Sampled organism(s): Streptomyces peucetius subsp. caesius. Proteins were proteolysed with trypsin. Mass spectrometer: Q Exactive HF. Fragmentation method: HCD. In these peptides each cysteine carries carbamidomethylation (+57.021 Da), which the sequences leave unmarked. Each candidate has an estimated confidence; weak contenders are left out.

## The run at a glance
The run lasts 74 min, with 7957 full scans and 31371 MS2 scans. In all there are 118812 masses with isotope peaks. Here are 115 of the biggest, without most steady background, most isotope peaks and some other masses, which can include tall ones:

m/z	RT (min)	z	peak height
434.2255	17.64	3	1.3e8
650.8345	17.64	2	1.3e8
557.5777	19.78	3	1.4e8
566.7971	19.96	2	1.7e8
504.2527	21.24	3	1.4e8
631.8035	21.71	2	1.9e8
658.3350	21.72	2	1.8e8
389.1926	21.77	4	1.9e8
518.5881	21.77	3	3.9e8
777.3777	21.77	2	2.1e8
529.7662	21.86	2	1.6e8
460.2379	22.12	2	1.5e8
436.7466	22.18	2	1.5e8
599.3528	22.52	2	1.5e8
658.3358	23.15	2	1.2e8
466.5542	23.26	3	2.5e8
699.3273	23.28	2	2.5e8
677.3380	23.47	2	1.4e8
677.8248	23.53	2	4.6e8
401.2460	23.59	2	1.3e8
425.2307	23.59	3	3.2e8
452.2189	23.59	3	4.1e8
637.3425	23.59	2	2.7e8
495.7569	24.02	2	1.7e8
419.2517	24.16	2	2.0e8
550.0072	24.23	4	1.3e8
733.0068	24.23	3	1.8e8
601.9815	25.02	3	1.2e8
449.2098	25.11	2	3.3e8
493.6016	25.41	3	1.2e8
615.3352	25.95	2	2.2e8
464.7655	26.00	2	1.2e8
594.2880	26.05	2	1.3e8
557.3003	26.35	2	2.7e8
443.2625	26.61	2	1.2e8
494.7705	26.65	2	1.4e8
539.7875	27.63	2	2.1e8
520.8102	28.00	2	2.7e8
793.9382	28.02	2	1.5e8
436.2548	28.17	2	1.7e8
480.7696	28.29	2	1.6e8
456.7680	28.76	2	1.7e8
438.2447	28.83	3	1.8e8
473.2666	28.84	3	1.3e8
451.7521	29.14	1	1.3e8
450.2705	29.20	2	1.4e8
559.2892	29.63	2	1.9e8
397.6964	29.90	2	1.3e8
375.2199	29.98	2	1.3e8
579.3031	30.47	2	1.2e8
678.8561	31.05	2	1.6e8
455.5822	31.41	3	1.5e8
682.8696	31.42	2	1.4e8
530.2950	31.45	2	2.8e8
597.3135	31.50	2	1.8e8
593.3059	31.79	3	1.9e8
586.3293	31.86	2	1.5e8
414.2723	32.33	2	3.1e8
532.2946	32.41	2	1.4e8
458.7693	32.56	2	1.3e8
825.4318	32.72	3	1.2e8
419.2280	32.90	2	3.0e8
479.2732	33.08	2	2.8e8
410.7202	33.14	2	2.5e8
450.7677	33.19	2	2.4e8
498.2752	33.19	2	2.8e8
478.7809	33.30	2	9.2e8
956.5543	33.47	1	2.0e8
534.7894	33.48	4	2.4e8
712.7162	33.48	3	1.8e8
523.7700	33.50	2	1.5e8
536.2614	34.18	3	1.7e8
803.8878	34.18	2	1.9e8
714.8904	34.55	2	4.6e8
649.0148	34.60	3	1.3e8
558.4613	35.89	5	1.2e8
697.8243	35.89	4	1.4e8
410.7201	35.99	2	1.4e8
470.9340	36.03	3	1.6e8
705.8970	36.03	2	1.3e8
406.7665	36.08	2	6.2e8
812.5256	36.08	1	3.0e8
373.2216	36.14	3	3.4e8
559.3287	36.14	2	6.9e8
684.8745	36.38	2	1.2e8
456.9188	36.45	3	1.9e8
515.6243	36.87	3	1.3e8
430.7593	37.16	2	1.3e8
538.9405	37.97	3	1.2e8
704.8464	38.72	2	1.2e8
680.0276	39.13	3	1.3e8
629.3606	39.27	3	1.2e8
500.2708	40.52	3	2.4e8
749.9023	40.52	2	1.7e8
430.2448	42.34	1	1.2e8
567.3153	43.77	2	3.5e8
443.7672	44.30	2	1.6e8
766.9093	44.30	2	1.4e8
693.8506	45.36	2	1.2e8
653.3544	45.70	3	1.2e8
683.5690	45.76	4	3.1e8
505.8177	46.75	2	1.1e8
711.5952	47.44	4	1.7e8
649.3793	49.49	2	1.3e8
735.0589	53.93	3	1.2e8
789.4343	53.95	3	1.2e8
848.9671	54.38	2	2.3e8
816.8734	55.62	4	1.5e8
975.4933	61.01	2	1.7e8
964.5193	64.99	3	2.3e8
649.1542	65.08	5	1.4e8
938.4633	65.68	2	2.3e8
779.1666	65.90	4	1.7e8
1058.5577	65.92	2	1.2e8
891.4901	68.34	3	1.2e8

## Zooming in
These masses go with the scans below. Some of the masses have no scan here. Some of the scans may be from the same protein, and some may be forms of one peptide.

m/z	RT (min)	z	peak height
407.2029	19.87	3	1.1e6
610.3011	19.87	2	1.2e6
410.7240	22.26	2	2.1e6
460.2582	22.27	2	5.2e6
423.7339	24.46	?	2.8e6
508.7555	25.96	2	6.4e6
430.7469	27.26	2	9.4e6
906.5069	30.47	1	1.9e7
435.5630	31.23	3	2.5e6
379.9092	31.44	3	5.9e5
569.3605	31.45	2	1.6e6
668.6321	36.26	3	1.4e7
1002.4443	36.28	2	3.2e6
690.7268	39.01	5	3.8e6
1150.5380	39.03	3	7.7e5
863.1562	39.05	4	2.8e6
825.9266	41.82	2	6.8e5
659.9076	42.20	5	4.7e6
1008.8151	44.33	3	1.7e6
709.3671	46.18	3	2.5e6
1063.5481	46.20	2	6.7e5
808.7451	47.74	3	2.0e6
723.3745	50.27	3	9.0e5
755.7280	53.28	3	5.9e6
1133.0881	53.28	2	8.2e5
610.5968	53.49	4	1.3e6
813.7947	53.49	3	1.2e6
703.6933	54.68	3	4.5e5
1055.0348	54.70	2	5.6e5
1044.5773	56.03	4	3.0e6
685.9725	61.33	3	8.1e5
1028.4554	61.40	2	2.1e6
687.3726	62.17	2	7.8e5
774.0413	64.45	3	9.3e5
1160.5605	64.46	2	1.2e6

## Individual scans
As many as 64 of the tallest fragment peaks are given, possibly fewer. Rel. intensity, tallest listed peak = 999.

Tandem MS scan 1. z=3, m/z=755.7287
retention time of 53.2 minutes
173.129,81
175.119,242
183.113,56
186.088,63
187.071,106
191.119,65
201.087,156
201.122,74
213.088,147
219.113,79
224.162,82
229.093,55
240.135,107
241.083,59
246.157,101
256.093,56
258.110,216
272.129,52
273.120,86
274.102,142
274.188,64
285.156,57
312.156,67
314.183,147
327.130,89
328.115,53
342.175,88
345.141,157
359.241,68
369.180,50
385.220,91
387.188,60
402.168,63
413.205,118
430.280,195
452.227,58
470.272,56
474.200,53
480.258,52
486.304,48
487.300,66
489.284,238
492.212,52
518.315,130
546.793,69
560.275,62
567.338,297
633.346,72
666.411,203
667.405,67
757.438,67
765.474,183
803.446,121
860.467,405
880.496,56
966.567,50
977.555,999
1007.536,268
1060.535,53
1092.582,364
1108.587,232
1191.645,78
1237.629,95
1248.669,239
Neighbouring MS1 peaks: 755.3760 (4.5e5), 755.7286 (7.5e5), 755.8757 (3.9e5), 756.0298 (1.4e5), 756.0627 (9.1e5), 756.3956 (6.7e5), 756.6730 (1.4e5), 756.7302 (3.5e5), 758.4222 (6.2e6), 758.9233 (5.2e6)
Annotated peaks:
y1 +R: 175.119
y2 +A: 246.157
y3 +I: 359.241
y4 +A: 430.280
y5 +H: 567.338
y6 +V: 666.411
y7 +V: 765.474
y8 +D: 880.496
y9 +P: 977.555
y9++: 489.284
y10 +D: 1092.582
y10++: 546.793
y11 +V: 1191.645
y12 +G: 1248.669
b2 +LS: 201.122
b4 +GE: 387.188
b2-H2O: 183.113
b3-H2O: 240.135
b4-H2O: 369.180
a2: 173.129
int AGG: 186.088
int GE: 187.071
int AF-CO: 191.119
int EA: 201.087
int DP: 213.088
int AF: 219.113
int GGGG: 229.093
int SGE-H2O: 256.093
int GEA: 258.110
int SGE: 274.102
int GGGL: 285.156
int VDP: 312.156
int DPD: 328.115
int SGEA: 345.141
Peptide call: LSGEAFAGGGGLGVDPDVVHAIAR (secure, 99%)

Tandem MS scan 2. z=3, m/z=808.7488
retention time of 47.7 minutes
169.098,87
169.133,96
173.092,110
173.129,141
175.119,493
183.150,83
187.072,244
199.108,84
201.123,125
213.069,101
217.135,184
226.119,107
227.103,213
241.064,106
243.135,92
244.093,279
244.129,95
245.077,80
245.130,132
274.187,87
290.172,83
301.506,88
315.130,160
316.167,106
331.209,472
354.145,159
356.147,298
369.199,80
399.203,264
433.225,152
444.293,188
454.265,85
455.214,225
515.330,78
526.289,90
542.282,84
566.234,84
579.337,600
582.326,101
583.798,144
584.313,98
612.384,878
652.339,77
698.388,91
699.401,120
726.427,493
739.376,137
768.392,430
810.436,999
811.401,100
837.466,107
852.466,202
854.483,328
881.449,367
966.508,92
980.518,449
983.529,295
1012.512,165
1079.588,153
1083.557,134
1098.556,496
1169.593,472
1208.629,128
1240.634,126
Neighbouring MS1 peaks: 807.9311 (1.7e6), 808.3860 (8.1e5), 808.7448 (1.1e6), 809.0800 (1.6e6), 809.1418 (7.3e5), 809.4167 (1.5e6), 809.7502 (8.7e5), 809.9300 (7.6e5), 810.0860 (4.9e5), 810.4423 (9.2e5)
Annotated peaks:
y1 +R: 175.119
y2 +V: 274.187
y3 +G: 331.209
y4 +L: 444.293
y5 +A: 515.330
y6 +P: 612.384
y7 +N: 726.427
y8 +Q: 854.483
y9 +E: 983.529
y10 +D: 1098.556
y11 +A: 1169.593
y12 +A: 1240.634
b2 +DA: 187.072
b3 +G: 244.093
b4 +A: 315.130
b8: 768.392
b9++ +P: 433.225
b10 +F: 1012.512
b11 +A: 1083.557
b11++: 542.282
y8-NH3: 837.466
y9-NH3: 966.508
b12-H2O++: 583.798
int PA: 169.098
int AT: 173.092
int PF-CO: 217.135
int DK: 244.129
int DE: 245.077
int PF: 245.130
int PFA: 316.167
int DKPL: 454.265
Peptide call: DAGADKPLPFATAADEQNPALGVR (secure, 99%)

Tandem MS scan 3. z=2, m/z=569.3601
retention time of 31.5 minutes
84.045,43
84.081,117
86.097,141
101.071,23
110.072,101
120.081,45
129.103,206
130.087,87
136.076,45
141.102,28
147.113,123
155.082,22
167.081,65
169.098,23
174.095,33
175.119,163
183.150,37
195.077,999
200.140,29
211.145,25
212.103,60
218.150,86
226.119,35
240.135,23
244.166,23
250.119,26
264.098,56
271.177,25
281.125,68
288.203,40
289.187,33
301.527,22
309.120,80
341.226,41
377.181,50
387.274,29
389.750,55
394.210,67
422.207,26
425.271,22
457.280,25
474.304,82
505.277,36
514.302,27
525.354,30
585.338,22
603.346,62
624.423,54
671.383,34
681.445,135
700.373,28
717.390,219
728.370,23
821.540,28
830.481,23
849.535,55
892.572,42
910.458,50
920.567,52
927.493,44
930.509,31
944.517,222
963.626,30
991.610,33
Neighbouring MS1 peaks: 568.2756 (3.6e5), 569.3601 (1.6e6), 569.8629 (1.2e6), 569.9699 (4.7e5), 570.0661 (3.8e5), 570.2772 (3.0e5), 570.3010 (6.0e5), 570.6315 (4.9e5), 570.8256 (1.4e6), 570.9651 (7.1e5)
Annotated peaks:
y1 +K: 147.113
y2 +A: 218.150
y3 +A: 289.187
y5 +PA: 457.280
y6 +G: 514.302
b3 +RLA: 341.226
b5 +AL: 525.354
b6 +V: 624.423
b7 +G: 681.445
b8++ +P: 389.750
b9 +A: 849.535
b9++: 425.271
b10 +A: 920.567
b11 +A: 991.610
y1-H2O: 129.103
y1-NH3: 130.087
y2-H2O: 200.140
y3-H2O: 271.177
a9: 821.540
a10: 892.572
int GPA: 226.119
int PAA: 240.135
imm(K-NH3): 84.081
imm(L/I): 86.097
Peptide call: RLAALVGPAAAK (secure, 99%)

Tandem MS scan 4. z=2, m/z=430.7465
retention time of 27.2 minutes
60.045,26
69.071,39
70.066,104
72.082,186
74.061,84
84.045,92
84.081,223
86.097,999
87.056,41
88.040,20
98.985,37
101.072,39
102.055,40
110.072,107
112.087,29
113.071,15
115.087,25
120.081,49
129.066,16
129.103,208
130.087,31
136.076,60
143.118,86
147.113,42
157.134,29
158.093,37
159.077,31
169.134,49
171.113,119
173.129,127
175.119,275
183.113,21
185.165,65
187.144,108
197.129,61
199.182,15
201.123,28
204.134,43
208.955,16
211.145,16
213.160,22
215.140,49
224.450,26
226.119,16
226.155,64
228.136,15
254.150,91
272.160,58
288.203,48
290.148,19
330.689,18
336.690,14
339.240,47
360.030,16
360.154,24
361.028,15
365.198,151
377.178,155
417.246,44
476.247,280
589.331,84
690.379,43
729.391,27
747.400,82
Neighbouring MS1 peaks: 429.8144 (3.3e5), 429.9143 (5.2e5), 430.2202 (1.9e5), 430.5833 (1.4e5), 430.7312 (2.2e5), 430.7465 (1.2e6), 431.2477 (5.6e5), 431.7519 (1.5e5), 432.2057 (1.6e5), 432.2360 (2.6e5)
Annotated peaks:
y1 +R: 175.119
y2 +D: 290.148
y3 +S: 377.178
y4 +V: 476.247
y5 +L: 589.331
y6 +T: 690.379
y7 +G: 747.400
b2 +IG: 171.113
b3 +T: 272.160
y1-NH3: 158.093
y3-NH3: 360.154
y6-H2O++: 336.690
y7-H2O: 729.391
y7-H2O++: 365.198
b3-H2O: 254.150
a2: 143.118
int GT: 159.077
int LV-CO: 185.165
int TL-CO: 187.144
int TL-H2O: 197.129
int LV: 213.160
int TL: 215.140
imm(S): 60.045
imm(V): 72.082
imm(T): 74.061
imm(L/I): 86.097
imm(D): 88.040
imm(R-NH3): 112.087
Peptide call: IGTLVSDR (secure, 99%)

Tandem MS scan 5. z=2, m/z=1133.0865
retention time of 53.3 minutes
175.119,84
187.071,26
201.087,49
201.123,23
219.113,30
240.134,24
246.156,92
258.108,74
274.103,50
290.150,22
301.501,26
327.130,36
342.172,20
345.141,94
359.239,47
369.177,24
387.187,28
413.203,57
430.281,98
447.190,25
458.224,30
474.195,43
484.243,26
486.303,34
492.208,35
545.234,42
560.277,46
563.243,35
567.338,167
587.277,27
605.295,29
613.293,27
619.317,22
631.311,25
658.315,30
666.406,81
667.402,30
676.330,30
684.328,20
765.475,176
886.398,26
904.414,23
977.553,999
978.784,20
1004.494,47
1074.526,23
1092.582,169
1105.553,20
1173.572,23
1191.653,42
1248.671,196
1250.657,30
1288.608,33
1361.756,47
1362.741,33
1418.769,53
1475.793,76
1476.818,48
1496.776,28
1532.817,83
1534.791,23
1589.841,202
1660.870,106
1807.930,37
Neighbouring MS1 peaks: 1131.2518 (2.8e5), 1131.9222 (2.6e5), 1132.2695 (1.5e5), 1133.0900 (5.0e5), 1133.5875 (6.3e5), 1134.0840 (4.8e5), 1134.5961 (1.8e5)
The same neutral mass as scan 1, in a different charge state and at about the same time. The peaks in common include that scan's y4, y5, y6, y7, y9, y10, y11 and y12.
Annotated peaks:
y1 +R: 175.119
y2 +A: 246.156
y3 +I: 359.239
y4 +A: 430.281
y5 +H: 567.338
y6 +V: 666.406
y7 +V: 765.475
y9 +PD: 977.553
y10 +D: 1092.582
y11 +V: 1191.653
y12 +G: 1248.671
y13 +L: 1361.756
y14 +G: 1418.769
y15 +G: 1475.793
y16 +G: 1532.817
y17 +G: 1589.841
y18 +A: 1660.870
y19 +F: 1807.930
b2 +LS: 201.123
b4 +GE: 387.187
b5 +A: 458.224
b6 +F: 605.295
b7 +A: 676.330
b11: 904.414
b13 +LG: 1074.526
b15 +VD: 1288.608
b3-H2O: 240.134
b4-H2O: 369.177
b6-H2O: 587.277
b7-H2O: 658.315
b11-H2O: 886.398
int GE: 187.071
int EA: 201.087
int AF: 219.113
int GEA: 258.108
int SGE: 274.103
int AFA: 290.150
int SGEA: 345.141
int PDVVHA: 619.317
Peptide call: LSGEAFAGGGGLGVDPDVVHAIAR (secure, 99%)

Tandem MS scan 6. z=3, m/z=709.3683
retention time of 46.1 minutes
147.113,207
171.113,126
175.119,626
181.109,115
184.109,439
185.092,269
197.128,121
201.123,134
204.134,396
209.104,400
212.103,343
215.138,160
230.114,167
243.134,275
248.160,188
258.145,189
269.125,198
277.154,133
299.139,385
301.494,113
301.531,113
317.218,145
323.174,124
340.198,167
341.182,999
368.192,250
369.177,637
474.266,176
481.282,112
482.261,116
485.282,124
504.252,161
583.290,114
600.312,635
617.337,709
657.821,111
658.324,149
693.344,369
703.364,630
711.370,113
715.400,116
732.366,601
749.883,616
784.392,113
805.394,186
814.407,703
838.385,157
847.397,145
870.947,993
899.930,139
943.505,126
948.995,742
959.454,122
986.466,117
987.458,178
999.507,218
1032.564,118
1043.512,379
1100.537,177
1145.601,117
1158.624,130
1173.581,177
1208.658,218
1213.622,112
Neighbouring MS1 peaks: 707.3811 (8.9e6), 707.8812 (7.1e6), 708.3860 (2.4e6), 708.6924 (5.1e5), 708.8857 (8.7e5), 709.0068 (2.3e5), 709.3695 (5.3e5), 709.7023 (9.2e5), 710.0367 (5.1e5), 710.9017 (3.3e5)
Annotated peaks:
y1 +R: 175.119
y5: 504.252
y6 +L: 617.337
y7 +D: 732.366
y8 +D: 847.397
y10 +PV: 1043.512
y11++ +R: 600.312
y12++ +D: 657.821
y13++ +A: 693.344
y14++ +L: 749.883
y15++ +E: 814.407
y16++ +L: 870.947
y18++ +GV: 948.995
y19++ +T: 999.507
b2 +QT: 230.114
y15-H2O++: 805.394
b2-H2O: 212.103
b3-H2O: 269.125
b4-H2O: 368.192
b4-NH3: 369.177
b5-H2O: 481.282
b5-NH3: 482.261
prec-H2O+++: 703.364
int PV: 197.128
int LS: 201.123
int LE-CO: 215.138
int LE: 243.134
int TGV: 258.145
y12++ M+1: 658.324
Peptide call: QTGVLELADRPVDDLSGGQR (secure, 99%)

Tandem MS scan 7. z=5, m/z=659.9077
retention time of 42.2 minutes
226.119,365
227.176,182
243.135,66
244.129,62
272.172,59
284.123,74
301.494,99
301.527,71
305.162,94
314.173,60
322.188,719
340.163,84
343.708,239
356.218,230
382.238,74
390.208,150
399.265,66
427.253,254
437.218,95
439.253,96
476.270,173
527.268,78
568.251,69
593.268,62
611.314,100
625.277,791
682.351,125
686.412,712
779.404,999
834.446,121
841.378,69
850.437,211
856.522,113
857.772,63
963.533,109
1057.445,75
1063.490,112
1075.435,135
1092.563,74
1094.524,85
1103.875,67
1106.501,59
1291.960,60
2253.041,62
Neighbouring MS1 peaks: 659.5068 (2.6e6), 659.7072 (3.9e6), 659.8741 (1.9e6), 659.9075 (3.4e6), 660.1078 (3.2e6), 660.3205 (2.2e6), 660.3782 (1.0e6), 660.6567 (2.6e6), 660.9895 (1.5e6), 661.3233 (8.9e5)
Annotated peaks:
y2 +FR: 322.188
y3 +D: 437.218
y4 +M: 568.251
y5 +G: 625.277
y9: 1063.490
b2 +DK: 244.129
b10++: 527.268
b12++ +PA: 611.314
y2-NH3: 305.162
b2-H2O: 226.119
int PAD: 284.123
int PQN: 340.163
Peptide call: DKPVDGSRPTPADSSGYFDHTPQNVGMDFR at M+2 (probable, 90%)

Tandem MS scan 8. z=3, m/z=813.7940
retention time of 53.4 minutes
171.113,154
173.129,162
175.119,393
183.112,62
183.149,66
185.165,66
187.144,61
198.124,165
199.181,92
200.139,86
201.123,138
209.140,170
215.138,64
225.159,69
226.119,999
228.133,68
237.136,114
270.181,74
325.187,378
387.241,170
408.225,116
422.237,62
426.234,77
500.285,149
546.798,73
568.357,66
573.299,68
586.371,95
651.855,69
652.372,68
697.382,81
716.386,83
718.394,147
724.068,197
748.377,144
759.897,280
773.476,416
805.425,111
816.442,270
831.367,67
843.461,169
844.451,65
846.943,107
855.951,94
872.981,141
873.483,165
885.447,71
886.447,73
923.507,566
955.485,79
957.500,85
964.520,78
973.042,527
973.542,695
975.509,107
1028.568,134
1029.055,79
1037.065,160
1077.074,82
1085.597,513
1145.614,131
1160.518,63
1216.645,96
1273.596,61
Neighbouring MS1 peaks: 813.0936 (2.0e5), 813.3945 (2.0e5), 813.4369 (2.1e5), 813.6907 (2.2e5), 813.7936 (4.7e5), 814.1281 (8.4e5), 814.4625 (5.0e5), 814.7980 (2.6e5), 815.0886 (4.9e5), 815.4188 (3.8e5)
Annotated peaks:
y1 +R: 175.119
y7: 773.476
y7++: 387.241
y12++: 651.855
y13++ +E: 716.386
y14++ +S: 759.897
y15++ +L: 816.442
y16++ +L: 872.981
y17++ +T: 923.507
y18++ +V: 973.042
y19++ +Q: 1037.065
y20++ +P: 1085.597
y20+++: 724.068
b2 +LG: 171.113
b3 +V: 270.181
y18-NH3++: 964.520
y20-NH3++: 1077.074
int VPQ: 325.187
int PQVT: 426.234
y16++ M+1: 873.483
y18++ M+1: 973.542
Peptide call: LGVPQVTLLSEVSVEDGTVKGRR (secure, 99%)

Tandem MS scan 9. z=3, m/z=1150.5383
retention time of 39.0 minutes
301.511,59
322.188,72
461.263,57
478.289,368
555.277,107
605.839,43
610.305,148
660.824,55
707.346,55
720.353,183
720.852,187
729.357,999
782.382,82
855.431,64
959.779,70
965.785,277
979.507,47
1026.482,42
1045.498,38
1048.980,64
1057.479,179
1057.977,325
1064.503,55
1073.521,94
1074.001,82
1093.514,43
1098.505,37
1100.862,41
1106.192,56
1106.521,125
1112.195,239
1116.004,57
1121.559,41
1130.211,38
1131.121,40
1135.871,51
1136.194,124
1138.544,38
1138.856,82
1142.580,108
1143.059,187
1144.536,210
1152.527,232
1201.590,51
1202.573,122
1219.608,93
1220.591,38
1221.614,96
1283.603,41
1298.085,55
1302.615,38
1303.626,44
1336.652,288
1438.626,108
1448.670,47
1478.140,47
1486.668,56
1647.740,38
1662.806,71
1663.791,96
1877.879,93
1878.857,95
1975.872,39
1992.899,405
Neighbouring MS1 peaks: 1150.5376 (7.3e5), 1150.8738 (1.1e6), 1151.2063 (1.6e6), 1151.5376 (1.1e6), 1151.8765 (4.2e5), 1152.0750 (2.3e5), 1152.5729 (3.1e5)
Annotated peaks:
y3 +FRR: 478.289
y10: 1219.608
y10++: 610.305
y11++ +T: 660.824
y12++ +H: 729.357
y18++: 1057.479
y23++: 1298.085
y30+++: 1112.195
b5: 555.277
b8 +GSR: 855.431
b12: 1221.614
b13 +D: 1336.652
b18: 1877.879
b19 +D: 1992.899
b21++ +HT: 1116.004
b28++: 1486.668
y3-NH3: 461.263
y10-H2O: 1201.590
y10-NH3: 1202.573
y11-NH3: 1303.626
y12-H2O++: 720.353
y12-NH3++: 720.852
y18-NH3++: 1048.980
b19-NH3: 1975.872
b28-NH3++: 1478.140
prec-H2O+++: 1144.536
y18++ M+1: 1057.977
Peptide call: DKPVDGSRPTPADSSGYFDHTPQNVGMDFRR (probable, 90%)

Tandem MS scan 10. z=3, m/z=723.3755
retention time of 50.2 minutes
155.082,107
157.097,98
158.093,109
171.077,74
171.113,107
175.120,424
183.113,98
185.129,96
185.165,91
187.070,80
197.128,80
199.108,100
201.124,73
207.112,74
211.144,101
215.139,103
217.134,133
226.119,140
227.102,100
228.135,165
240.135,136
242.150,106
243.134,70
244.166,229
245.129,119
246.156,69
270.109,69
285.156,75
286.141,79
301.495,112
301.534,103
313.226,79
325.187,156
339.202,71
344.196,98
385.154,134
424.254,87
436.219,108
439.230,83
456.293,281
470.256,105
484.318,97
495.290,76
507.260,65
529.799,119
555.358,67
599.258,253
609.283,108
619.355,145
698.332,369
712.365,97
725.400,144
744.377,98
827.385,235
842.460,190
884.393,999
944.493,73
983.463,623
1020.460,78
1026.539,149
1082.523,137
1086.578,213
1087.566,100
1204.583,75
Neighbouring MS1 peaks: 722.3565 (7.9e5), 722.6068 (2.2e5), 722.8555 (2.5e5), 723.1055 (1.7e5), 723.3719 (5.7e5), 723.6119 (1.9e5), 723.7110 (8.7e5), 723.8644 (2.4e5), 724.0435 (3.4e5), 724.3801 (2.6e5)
Annotated peaks:
y1 +R: 175.120
y3 +TY: 439.230
y4 +C: 599.258
y5 +V: 698.332
y6 +E: 827.385
y7 +G: 884.393
y8 +V: 983.463
y9 +V: 1082.523
b2 +IE: 243.134
b4 +KI: 484.318
b5 +A: 555.358
b8 +ATD: 842.460
b9++ +P: 470.256
b10 +F: 1086.578
y1-NH3: 158.093
a2: 215.139
int VG: 157.097
int IA: 185.129
int GE: 187.070
int PF-CO: 217.134
int PF: 245.129
int VGE: 286.141
int KIA: 313.226
int PFV: 344.196
Peptide call: IEKIAATDPFVVGEVCTYR (secure, 99%)

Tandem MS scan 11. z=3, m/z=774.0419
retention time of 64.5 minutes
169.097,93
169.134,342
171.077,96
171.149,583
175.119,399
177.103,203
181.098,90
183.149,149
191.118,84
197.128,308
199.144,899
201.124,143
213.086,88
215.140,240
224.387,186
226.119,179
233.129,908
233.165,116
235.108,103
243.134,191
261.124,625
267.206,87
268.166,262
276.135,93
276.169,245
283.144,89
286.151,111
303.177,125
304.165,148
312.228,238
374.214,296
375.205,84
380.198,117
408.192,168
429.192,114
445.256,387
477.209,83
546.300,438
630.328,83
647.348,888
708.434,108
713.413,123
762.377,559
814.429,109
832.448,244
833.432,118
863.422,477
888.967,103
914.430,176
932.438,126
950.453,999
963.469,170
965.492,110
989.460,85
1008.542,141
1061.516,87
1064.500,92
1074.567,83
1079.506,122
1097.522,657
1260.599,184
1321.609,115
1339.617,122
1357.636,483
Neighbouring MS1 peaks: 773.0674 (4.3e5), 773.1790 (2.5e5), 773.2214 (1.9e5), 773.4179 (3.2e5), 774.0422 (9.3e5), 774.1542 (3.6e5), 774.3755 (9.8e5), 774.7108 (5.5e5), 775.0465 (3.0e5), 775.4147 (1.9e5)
Annotated peaks:
y1 +R: 175.119
y2 +Q: 303.177
y3 +A: 374.214
y4 +A: 445.256
y5 +T: 546.300
y6 +T: 647.348
y7 +D: 762.377
y8 +T: 863.422
y9 +S: 950.453
y10 +F: 1097.522
y11 +Y: 1260.599
y12 +P: 1357.636
b2 +VV: 199.144
b3 +I: 312.228
b9: 832.448
b10 +M: 963.469
y2-NH3: 286.151
y6-NH3: 630.328
y9-H2O: 932.438
y10-H2O: 1079.506
y12-H2O: 1339.617
b9-H2O: 814.429
a2: 171.149
int PY-CO: 233.129
int FS: 235.108
int PY: 261.124
int FGA: 276.135
int PYF: 408.192
Peptide call: VVIFGAGMGMPYFSTDTTAAQR (secure, 99%)

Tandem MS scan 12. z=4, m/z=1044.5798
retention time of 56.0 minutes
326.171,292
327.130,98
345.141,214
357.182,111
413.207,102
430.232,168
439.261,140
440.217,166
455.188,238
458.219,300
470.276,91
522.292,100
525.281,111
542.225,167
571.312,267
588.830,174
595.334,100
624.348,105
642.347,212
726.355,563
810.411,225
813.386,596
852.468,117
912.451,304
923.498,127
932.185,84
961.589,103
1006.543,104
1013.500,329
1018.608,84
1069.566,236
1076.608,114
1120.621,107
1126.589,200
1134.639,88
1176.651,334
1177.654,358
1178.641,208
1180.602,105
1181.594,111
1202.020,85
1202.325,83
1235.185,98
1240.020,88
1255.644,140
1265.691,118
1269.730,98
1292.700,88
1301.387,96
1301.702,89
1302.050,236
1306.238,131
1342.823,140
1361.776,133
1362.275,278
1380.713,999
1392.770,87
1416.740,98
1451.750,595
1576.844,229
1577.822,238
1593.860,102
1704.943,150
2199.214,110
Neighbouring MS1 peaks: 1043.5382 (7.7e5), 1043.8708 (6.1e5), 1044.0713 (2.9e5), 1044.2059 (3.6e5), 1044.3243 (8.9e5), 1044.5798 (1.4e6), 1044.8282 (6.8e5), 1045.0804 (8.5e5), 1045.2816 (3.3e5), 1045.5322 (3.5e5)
Annotated peaks: no assignments
Peptide call: unassigned

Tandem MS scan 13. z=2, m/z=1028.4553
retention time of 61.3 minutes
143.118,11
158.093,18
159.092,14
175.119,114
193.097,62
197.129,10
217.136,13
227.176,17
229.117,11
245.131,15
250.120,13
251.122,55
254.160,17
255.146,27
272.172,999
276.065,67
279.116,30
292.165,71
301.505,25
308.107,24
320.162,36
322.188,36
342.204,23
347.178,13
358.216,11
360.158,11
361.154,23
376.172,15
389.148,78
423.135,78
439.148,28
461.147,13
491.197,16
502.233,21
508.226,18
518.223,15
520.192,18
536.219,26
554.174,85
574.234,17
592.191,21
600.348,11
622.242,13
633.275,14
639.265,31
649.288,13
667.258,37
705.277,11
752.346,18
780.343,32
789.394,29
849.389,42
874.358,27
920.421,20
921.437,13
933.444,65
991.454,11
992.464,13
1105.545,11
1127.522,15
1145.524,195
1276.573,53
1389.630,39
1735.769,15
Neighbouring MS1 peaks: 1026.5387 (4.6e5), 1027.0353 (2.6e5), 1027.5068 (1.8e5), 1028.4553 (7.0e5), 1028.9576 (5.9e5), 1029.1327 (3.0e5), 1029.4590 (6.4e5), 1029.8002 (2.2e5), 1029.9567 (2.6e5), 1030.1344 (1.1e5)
Annotated peaks:
y1 +R: 175.119
y2 +P: 272.172
y7: 789.394
y9 +GS: 933.444
y11 +PD: 1145.524
y12 +M: 1276.573
b2 +MF: 279.116
b3 +C: 439.148
b4 +D: 554.174
b5 +I: 667.258
b6 +L: 780.343
y1-NH3: 158.093
y2-H2O: 254.160
y2-NH3: 255.146
y11-H2O: 1127.522
a2: 251.122
a5: 639.265
a6: 752.346
int LM-CO: 217.136
int IL: 227.176
int DI: 229.117
int LM: 245.131
int CD: 276.065
int FC: 308.107
int DIL: 342.204
int ILM: 358.216
int CDI: 389.148
int FCD: 423.135
int CDIL: 502.233
int PSFAD: 518.223
int FCDI: 536.219
Peptide call: MFCDILMPDGSPSFADPR (secure, 99%)

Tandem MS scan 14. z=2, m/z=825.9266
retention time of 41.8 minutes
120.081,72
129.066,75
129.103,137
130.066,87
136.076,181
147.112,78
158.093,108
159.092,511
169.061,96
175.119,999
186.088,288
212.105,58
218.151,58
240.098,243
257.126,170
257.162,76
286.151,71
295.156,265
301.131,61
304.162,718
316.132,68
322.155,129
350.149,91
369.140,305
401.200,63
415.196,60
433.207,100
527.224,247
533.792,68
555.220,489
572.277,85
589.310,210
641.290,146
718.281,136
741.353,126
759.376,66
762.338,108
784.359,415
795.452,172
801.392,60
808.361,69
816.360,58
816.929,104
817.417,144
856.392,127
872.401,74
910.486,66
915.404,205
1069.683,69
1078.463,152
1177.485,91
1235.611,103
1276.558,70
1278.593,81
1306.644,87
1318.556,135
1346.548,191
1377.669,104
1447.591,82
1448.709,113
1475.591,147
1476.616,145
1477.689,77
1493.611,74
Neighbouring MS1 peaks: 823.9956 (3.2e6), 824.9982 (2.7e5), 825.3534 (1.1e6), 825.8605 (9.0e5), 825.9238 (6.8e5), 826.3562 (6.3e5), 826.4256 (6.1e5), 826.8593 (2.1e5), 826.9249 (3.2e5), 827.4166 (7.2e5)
Annotated peaks:
y1 +R: 175.119
y7: 795.452
y8 +D: 910.486
y9++ +R: 533.792
b2 +AN: 186.088
b3 +A: 257.126
b8: 741.353
b9 +D: 856.392
b13: 1278.593
b14 +V: 1377.669
y2-NH3: 257.162
y10-H2O++: 589.310
y11-NH3: 1235.611
y12-NH3: 1306.644
y14-NH3: 1448.709
b2-NH3: 169.061
b3-NH3: 240.098
a2: 158.093
prec-H2O++: 816.929
prec-NH3++: 817.417
imm(F): 120.081
Peptide call: ANAAAGERDFAFGVVR (secure, 99%)

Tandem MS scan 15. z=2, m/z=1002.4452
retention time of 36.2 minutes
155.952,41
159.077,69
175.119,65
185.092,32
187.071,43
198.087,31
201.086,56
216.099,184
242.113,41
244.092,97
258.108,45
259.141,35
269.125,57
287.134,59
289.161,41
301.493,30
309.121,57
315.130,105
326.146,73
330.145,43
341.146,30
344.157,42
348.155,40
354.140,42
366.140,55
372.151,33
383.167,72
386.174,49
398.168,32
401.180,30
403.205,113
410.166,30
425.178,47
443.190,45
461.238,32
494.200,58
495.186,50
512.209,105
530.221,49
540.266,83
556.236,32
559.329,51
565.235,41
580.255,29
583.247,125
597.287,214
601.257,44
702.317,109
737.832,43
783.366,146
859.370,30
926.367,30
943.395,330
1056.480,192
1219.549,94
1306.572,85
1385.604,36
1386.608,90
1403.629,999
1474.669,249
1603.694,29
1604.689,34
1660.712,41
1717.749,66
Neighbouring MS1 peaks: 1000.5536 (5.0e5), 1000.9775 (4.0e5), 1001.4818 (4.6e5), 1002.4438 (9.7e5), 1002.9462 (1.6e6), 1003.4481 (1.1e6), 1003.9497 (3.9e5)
Annotated peaks:
y1 +R: 175.119
y2 +N: 289.161
y3 +N: 403.205
y4 +H: 540.266
y5 +G: 597.287
y6 +W: 783.366
y7 +C: 943.395
y8 +I: 1056.480
y9 +Y: 1219.549
y10 +S: 1306.572
y11 +P: 1403.629
y11++: 702.317
y12 +A: 1474.669
y12++: 737.832
y13 +E: 1603.694
y14 +G: 1660.712
y15 +G: 1717.749
y15++: 859.370
b2 +SA: 159.077
b3 +G: 216.099
b4 +A: 287.134
b5 +G: 344.157
b6 +G: 401.180
b7 +E: 530.221
b8 +A: 601.257
y3-NH3: 386.174
y5-NH3: 580.255
y7-NH3: 926.367
y11-H2O: 1385.604
y11-NH3: 1386.608
b3-H2O: 198.087
b4-H2O: 269.125
b5-H2O: 326.146
b6-H2O: 383.167
b7-H2O: 512.209
b8-H2O: 583.247
a4: 259.141
int PS: 185.092
int GE: 187.071
int EA: 201.086
int GGE: 244.092
int GEA: 258.108
int AGGE: 315.130
int PSY-H2O: 330.145
int PSY: 348.155
int PSYI: 461.238
y13 M+1: 1604.689
Peptide call: SAGAGGEAPSYICWGHNNR (secure, 99%)

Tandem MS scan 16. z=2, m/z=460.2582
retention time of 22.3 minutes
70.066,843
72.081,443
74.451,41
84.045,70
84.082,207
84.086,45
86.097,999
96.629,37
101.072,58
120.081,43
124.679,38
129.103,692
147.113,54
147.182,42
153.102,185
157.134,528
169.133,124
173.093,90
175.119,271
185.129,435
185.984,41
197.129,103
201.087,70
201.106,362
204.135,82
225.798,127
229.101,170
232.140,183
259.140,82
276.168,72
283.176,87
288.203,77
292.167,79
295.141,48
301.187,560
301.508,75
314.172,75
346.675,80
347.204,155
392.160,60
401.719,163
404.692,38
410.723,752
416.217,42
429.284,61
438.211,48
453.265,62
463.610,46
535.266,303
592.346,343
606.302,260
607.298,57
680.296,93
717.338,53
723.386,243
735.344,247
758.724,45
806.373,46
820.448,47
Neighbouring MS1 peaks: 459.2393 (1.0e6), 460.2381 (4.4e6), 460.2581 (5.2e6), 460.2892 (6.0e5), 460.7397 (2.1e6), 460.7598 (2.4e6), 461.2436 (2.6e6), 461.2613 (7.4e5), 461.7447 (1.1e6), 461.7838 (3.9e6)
Annotated peaks:
y1 +K: 147.113
y2 +G: 204.135
y3 +P: 301.187
y4 +K: 429.284
y5 +Y: 592.346
y6 +M: 723.386
y7 +P: 820.448
y7++: 410.723
b2 +VP: 197.129
y1-H2O: 129.103
y3-H2O: 283.176
a2: 169.133
imm(P): 70.066
imm(V): 72.081
imm(K-NH3): 84.082
Peptide call: VPMYKPGK (secure, 99%)
Probably mixed in: LAEAGMATR (2+, m/z 460.24): y1 175.119, b2 185.129, y2 276.168, b3 314.172, y3 347.204, y5 535.266, y6 606.302, y7 735.344

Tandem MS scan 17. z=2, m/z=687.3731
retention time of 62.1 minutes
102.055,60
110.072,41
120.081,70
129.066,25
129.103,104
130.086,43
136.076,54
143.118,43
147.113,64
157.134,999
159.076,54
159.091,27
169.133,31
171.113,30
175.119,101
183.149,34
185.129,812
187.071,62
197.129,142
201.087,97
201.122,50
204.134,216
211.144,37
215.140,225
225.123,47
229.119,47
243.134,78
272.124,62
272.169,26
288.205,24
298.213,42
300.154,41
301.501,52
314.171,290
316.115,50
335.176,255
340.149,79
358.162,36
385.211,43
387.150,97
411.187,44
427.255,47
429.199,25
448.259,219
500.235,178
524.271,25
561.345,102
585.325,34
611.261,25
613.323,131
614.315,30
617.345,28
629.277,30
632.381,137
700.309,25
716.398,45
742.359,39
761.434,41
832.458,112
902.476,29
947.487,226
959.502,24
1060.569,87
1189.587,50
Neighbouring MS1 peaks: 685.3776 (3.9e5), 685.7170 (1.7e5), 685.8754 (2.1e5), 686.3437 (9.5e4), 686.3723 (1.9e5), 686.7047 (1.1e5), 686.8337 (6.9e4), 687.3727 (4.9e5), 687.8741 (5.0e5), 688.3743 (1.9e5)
Annotated peaks:
y1 +K: 147.113
y2 +G: 204.134
y3 +M: 335.176
y4 +L: 448.259
y5 +L: 561.345
y6 +A: 632.381
y8 +AE: 832.458
y9 +D: 947.487
y10 +I: 1060.569
b2 +AL: 185.129
b3 +E: 314.171
b4 +I: 427.255
b6 +DA: 613.323
b7 +E: 742.359
y1-H2O: 129.103
y1-NH3: 130.086
b5-H2O: 524.271
a2: 157.134
a6: 585.325
int DA-CO: 159.076
int DA: 187.071
int AE: 201.087
int ID-CO: 201.122
int LE-CO: 215.140
int LE-H2O: 225.123
int ID: 229.119
int LE: 243.134
int AEA: 272.124
int ALL: 298.213
int IDA: 300.154
int DAE: 316.115
int EID-H2O: 340.149
int EID: 358.162
int AEAL: 385.211
int DAEA: 387.150
int EIDA: 429.199
imm(E): 102.055
Peptide call: ALEIDAEALLMGK (secure, 99%)

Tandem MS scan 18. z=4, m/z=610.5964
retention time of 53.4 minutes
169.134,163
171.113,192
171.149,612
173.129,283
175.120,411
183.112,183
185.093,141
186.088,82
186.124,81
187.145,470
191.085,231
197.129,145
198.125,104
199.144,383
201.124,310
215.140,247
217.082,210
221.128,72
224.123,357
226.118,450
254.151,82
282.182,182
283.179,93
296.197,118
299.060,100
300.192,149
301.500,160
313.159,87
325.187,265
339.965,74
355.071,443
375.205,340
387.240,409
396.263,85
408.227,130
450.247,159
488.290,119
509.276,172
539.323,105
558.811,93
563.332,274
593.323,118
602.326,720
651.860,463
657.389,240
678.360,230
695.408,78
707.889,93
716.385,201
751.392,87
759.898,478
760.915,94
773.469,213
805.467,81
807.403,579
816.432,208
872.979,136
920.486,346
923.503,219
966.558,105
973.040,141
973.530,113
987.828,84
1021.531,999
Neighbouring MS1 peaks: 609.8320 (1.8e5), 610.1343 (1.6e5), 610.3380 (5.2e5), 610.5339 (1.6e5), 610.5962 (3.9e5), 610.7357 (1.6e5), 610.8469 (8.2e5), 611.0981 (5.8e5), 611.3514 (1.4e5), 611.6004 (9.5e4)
Same neutral mass as scan 8, in a different charge state and at about the same time. Shared peaks include scan 8's y7++, y12++, y13++, y14++, y15++, y16++, y17++ and y18++.
Annotated peaks:
y1 +R: 175.120
y7: 773.469
y7++: 387.240
y9++ +ED: 509.276
y10++ +V: 558.811
y11++ +S: 602.326
y12++ +V: 651.860
y13++ +E: 716.385
y14++ +S: 759.898
y15++ +L: 816.432
y16++ +L: 872.979
y17++ +T: 923.503
y18++ +V: 973.040
b2 +LG: 171.113
b7: 695.408
y11-H2O++: 593.323
y14-NH3++: 751.392
int GVP: 254.151
int VPQ: 325.187
Peptide call: LGVPQVTLLSEVSVEDGTVKGRR (secure, 99%)

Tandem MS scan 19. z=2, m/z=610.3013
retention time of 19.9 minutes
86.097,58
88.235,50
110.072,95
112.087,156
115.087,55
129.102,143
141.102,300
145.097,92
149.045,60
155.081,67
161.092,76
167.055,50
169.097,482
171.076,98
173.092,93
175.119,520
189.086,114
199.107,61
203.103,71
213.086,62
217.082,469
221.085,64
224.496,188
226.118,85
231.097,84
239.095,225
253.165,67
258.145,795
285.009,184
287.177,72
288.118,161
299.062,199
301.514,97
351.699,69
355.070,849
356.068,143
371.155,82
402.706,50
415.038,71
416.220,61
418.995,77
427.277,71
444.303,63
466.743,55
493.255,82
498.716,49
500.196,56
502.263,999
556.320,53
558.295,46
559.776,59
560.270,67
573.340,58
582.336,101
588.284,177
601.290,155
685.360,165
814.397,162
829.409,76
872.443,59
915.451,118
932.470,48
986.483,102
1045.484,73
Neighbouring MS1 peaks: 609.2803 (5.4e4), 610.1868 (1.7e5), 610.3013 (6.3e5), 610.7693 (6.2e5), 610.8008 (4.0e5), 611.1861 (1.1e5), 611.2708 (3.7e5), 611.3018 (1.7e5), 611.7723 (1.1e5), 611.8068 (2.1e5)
Annotated peaks:
y1 +R: 175.119
y3 +LR: 444.303
y5++ +EE: 351.699
y6++ +E: 416.220
y7++ +T: 466.743
y8++ +A: 502.263
y9++ +D: 559.776
b2 +TD: 217.082
b3 +A: 288.118
b9: 1045.484
y3-NH3: 427.277
y4-NH3: 556.320
y5-NH3: 685.360
y7-NH3: 915.451
y8-NH3: 986.483
y8-H2O++: 493.255
b4-H2O: 371.155
b5-H2O: 500.196
a2: 189.086
prec-H2O++: 601.290
imm(L/I): 86.097
imm(R-NH3): 112.087
Peptide call: TDATEEELRR (secure, 99%)

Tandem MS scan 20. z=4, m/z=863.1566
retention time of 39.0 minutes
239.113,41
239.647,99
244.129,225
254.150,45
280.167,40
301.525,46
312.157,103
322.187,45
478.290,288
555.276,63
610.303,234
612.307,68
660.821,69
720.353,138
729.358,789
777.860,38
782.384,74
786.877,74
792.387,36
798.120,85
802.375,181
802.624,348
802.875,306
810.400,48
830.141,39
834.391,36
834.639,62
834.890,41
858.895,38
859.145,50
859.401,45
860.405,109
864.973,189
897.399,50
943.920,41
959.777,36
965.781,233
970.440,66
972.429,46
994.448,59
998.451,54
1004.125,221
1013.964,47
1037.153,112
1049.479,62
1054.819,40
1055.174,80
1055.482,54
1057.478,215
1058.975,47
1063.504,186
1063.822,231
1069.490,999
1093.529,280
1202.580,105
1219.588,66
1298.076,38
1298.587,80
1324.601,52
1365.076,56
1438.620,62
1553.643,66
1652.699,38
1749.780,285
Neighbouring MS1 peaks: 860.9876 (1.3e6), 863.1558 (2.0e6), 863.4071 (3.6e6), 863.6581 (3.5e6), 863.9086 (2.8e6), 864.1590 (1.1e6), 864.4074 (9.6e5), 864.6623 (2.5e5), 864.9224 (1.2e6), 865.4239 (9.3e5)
Same neutral mass as scan 9, in a different charge state and at about the same time. The peaks in common include scan 9's b5, y3, y10, y10++, y11++, y12++, y18++ and y23++.
Annotated peaks:
y3 +FRR: 478.290
y3++: 239.647
y10: 1219.588
y10++: 610.303
y11++ +T: 660.821
y12++ +H: 729.358
y13++ +D: 786.877
y14++ +F: 860.405
y16++ +GY: 970.440
y17++ +S: 1013.964
y18++ +S: 1057.478
y23++: 1298.076
y26+++ +GSR: 965.781
y27+++ +D: 1004.125
y28+++ +V: 1037.153
y29+++ +P: 1069.490
y29++++: 802.375
b2 +DK: 244.129
b5 +PVD: 555.276
b6 +G: 612.307
y10-NH3: 1202.580
y12-H2O++: 720.353
y13-H2O++: 777.860
prec-NH3++++: 858.895
int HT: 239.113
int PVD: 312.157
y29++++ M+1: 802.624
y29++++ M+2: 802.875
prec-NH3++++ M+1: 859.145
prec-NH3++++ M+2: 859.401
y23++ M+1: 1298.587
Peptide call: DKPVDGSRPTPADSSGYFDHTPQNVGMDFRR (secure, 99%)

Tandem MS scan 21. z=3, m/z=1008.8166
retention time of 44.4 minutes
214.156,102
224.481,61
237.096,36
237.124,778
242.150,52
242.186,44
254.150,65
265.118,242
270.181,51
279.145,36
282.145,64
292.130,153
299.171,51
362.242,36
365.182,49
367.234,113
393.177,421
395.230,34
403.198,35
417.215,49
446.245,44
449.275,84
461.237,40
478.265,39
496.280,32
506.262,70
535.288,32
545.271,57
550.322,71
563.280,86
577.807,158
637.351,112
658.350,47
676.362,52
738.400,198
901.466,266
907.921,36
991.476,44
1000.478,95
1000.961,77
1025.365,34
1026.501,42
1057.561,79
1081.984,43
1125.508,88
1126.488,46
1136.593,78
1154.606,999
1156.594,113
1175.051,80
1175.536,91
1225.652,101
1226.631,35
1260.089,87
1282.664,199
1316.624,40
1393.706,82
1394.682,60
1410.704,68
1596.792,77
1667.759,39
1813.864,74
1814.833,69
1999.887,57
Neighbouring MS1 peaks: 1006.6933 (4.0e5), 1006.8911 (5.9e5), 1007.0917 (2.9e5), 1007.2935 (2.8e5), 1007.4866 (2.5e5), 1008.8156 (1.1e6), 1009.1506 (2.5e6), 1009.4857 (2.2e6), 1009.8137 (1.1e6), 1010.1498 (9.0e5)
Annotated peaks:
y3 +SKK: 362.242
y4 +S: 449.275
y5 +T: 550.322
y6 +S: 637.351
y7 +T: 738.400
y8 +Y: 901.466
y10 +GV: 1057.561
y11 +P: 1154.606
y11++: 577.807
y12 +A: 1225.652
y13 +G: 1282.664
y14 +Q: 1410.704
y16 +GE: 1596.792
y18 +GC: 1813.864
y20 +GE: 1999.887
y21++ +Y: 1081.984
y22++ +S: 1125.508
y23++ +V: 1175.051
y25++ +GI: 1260.089
y26++ +I: 1316.624
b2 +TY: 265.118
b3 +Q: 393.177
b4 +I: 506.262
b5 +G: 563.280
b6 +I: 676.362
y11-H2O: 1136.593
y14-NH3: 1393.706
b5-H2O: 545.271
b6-H2O: 658.350
a2: 237.124
a3: 365.182
a4: 478.265
a5: 535.288
int QI-CO: 214.156
int QI: 242.150
int PGV: 254.150
int GIV: 270.181
int YQ: 292.130
int QIG: 299.171
int PGVY: 417.215
Peptide call: TYQIGIVSYGEGCGEQGAPGVYTSTSSKK (secure, 99%)

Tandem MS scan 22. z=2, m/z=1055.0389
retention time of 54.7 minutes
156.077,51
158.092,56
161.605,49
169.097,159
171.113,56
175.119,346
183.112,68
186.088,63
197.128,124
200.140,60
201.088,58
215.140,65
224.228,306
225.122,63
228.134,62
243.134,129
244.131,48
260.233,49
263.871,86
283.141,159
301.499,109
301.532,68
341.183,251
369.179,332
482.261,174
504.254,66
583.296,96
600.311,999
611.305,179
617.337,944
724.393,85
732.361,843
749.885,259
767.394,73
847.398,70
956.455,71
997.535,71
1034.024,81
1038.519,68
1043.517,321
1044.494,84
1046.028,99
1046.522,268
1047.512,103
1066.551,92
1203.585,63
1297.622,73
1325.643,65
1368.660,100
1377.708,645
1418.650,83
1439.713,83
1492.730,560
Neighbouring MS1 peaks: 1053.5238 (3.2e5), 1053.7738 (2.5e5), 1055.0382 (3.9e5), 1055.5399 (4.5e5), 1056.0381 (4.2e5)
Relative to scan 6, the neutral mass is about 17.02 Da lighter. Shared peaks include scan 6's y1, y5, y6, y7, y8, y10, y11++ and y14++.
Annotated peaks:
y1 +R: 175.119
y5: 504.254
y6 +L: 617.337
y7 +D: 732.361
y8 +D: 847.398
y10 +PV: 1043.517
y11++ +R: 600.311
y14++ +LAD: 749.885
b4: 369.179
b5 +L: 482.261
b6 +E: 611.305
b7 +L: 724.393
b10 +ADR: 1066.551
b13 +PVD: 1377.708
b14 +D: 1492.730
y1-NH3: 158.092
y12-NH3: 1297.622
y13-NH3: 1368.660
a4: 341.183
prec-H2O++: 1046.028
prec-NH3++: 1046.522
int GQ: 186.088
int PV: 197.128
int LE-CO: 215.140
int LE-H2O: 225.122
int LE: 243.134
Peptide call: (pyro)-QTGVLELADRPVDDLSGGQR (secure, 99%)

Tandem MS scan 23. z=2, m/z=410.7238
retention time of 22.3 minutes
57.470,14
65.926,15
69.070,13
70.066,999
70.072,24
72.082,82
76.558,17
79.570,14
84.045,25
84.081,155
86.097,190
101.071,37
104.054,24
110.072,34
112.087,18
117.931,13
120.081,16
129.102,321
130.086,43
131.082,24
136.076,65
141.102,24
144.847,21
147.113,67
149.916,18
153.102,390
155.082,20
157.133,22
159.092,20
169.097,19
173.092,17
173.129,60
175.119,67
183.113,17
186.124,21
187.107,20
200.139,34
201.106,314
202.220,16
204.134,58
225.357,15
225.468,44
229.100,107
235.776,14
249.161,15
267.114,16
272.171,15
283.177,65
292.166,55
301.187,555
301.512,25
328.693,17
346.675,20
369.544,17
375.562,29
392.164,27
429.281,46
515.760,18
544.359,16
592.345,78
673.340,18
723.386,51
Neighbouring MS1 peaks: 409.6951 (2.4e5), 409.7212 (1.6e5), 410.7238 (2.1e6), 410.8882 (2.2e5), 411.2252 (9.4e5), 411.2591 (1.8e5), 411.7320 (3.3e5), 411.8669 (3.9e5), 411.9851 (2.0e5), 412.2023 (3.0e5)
Against scan 16, this peptide measures about 99.07 Da lighter. The two peak together, so the shorter may have broken off the longer in the ion source. Recurring here: that scan's y1, y2, y3, y4, y5 and y6.
Annotated peaks:
y1 +K: 147.113
y2 +G: 204.134
y3 +P: 301.187
y4 +K: 429.281
y5 +Y: 592.345
y6 +M: 723.386
b2 +PM: 229.100
b3 +Y: 392.164
y1-H2O: 129.102
y1-NH3: 130.086
y2-H2O: 186.124
y2-NH3: 187.107
y3-H2O: 283.177
a2: 201.106
int PG: 155.082
int YK: 292.166
imm(P): 70.066
imm(K-NH3): 84.081
imm(M): 104.054
imm(Y): 136.076
Peptide call: PMYKPGK (secure, 99%)

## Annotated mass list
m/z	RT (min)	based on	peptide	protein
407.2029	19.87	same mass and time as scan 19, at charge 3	TDATEEELRR	-
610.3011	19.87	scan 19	TDATEEELRR	-
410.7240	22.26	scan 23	PMYKPGK	Glutamine synthetase family protein (A0ABY6I7N5)
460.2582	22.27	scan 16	VPMYKPGK	Glutamine synthetase family protein (A0ABY6I7N5)
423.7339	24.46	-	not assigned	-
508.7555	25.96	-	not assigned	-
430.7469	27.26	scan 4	IGTLVSDR	pyrH
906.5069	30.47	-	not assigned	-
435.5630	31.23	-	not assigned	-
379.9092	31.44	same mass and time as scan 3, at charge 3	RLAALVGPAAAK	-
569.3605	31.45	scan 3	RLAALVGPAAAK	-
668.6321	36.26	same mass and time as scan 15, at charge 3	SAGAGGEAPSYICWGHNNR	Glutamine synthetase family protein (A0ABY6I7N5)
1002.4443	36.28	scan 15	SAGAGGEAPSYICWGHNNR	Glutamine synthetase family protein (A0ABY6I7N5)
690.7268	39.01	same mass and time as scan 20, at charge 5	DKPVDGSRPTPADSSGYFDHTPQNVGMDFRR	Glutamine synthetase family protein (A0ABY6I7N5)
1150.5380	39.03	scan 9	DKPVDGSRPTPADSSGYFDHTPQNVGMDFRR	Glutamine synthetase family protein (A0ABY6I7N5)
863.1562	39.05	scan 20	DKPVDGSRPTPADSSGYFDHTPQNVGMDFRR	Glutamine synthetase family protein (A0ABY6I7N5)
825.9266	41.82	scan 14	ANAAAGERDFAFGVVR	-
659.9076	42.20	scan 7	DKPVDGSRPTPADSSGYFDHTPQNVGMDFR at M+2	Glutamine synthetase family protein (A0ABY6I7N5)
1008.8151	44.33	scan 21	TYQIGIVSYGEGCGEQGAPGVYTSTSSKK	-
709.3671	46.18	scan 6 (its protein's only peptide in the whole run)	QTGVLELADRPVDDLSGGQR	ABC transporter ATP-binding protein (A0ABY6IEM9) (rests on one peptide)
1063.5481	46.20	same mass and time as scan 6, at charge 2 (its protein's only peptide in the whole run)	QTGVLELADRPVDDLSGGQR	ABC transporter ATP-binding protein (A0ABY6IEM9) (rests on one peptide)
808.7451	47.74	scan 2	DAGADKPLPFATAADEQNPALGVR	-
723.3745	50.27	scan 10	IEKIAATDPFVVGEVCTYR	-
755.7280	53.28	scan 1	LSGEAFAGGGGLGVDPDVVHAIAR	pyrH
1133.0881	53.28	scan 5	LSGEAFAGGGGLGVDPDVVHAIAR	pyrH
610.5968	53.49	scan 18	LGVPQVTLLSEVSVEDGTVKGRR	-
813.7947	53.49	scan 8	LGVPQVTLLSEVSVEDGTVKGRR	-
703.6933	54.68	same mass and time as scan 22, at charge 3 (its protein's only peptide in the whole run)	(pyro)-QTGVLELADRPVDDLSGGQR	ABC transporter ATP-binding protein (A0ABY6IEM9) (rests on one peptide)
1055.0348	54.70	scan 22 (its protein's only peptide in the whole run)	(pyro)-QTGVLELADRPVDDLSGGQR	ABC transporter ATP-binding protein (A0ABY6IEM9) (rests on one peptide)
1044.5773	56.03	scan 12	not assigned	-
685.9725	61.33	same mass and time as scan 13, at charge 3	MFCDILMPDGSPSFADPR	Glutamine synthetase family protein (A0ABY6I7N5)
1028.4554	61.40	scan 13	MFCDILMPDGSPSFADPR	Glutamine synthetase family protein (A0ABY6I7N5)
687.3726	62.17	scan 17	ALEIDAEALLMGK	pyrH
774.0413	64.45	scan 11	VVIFGAGMGMPYFSTDTTAAQR	pyrH
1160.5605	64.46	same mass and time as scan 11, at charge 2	VVIFGAGMGMPYFSTDTTAAQR	pyrH

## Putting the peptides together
- Scans 1, 4, 5, 11 and 17: 4 peptides of Uridylate kinase (pyrH, A0ABY6ICE9). These scans cover residues 23-46, 138-172 and 243-250 of its 254 residues.
- Scans 7, 9, 13, 15, 16, 20 and 23: 6 peptides of Glutamine synthetase family protein (OGH68_09860, A0ABY6I7N5). These scans cover residues 91-108, 138-168, 304-322 and 328-335 of its 453 residues.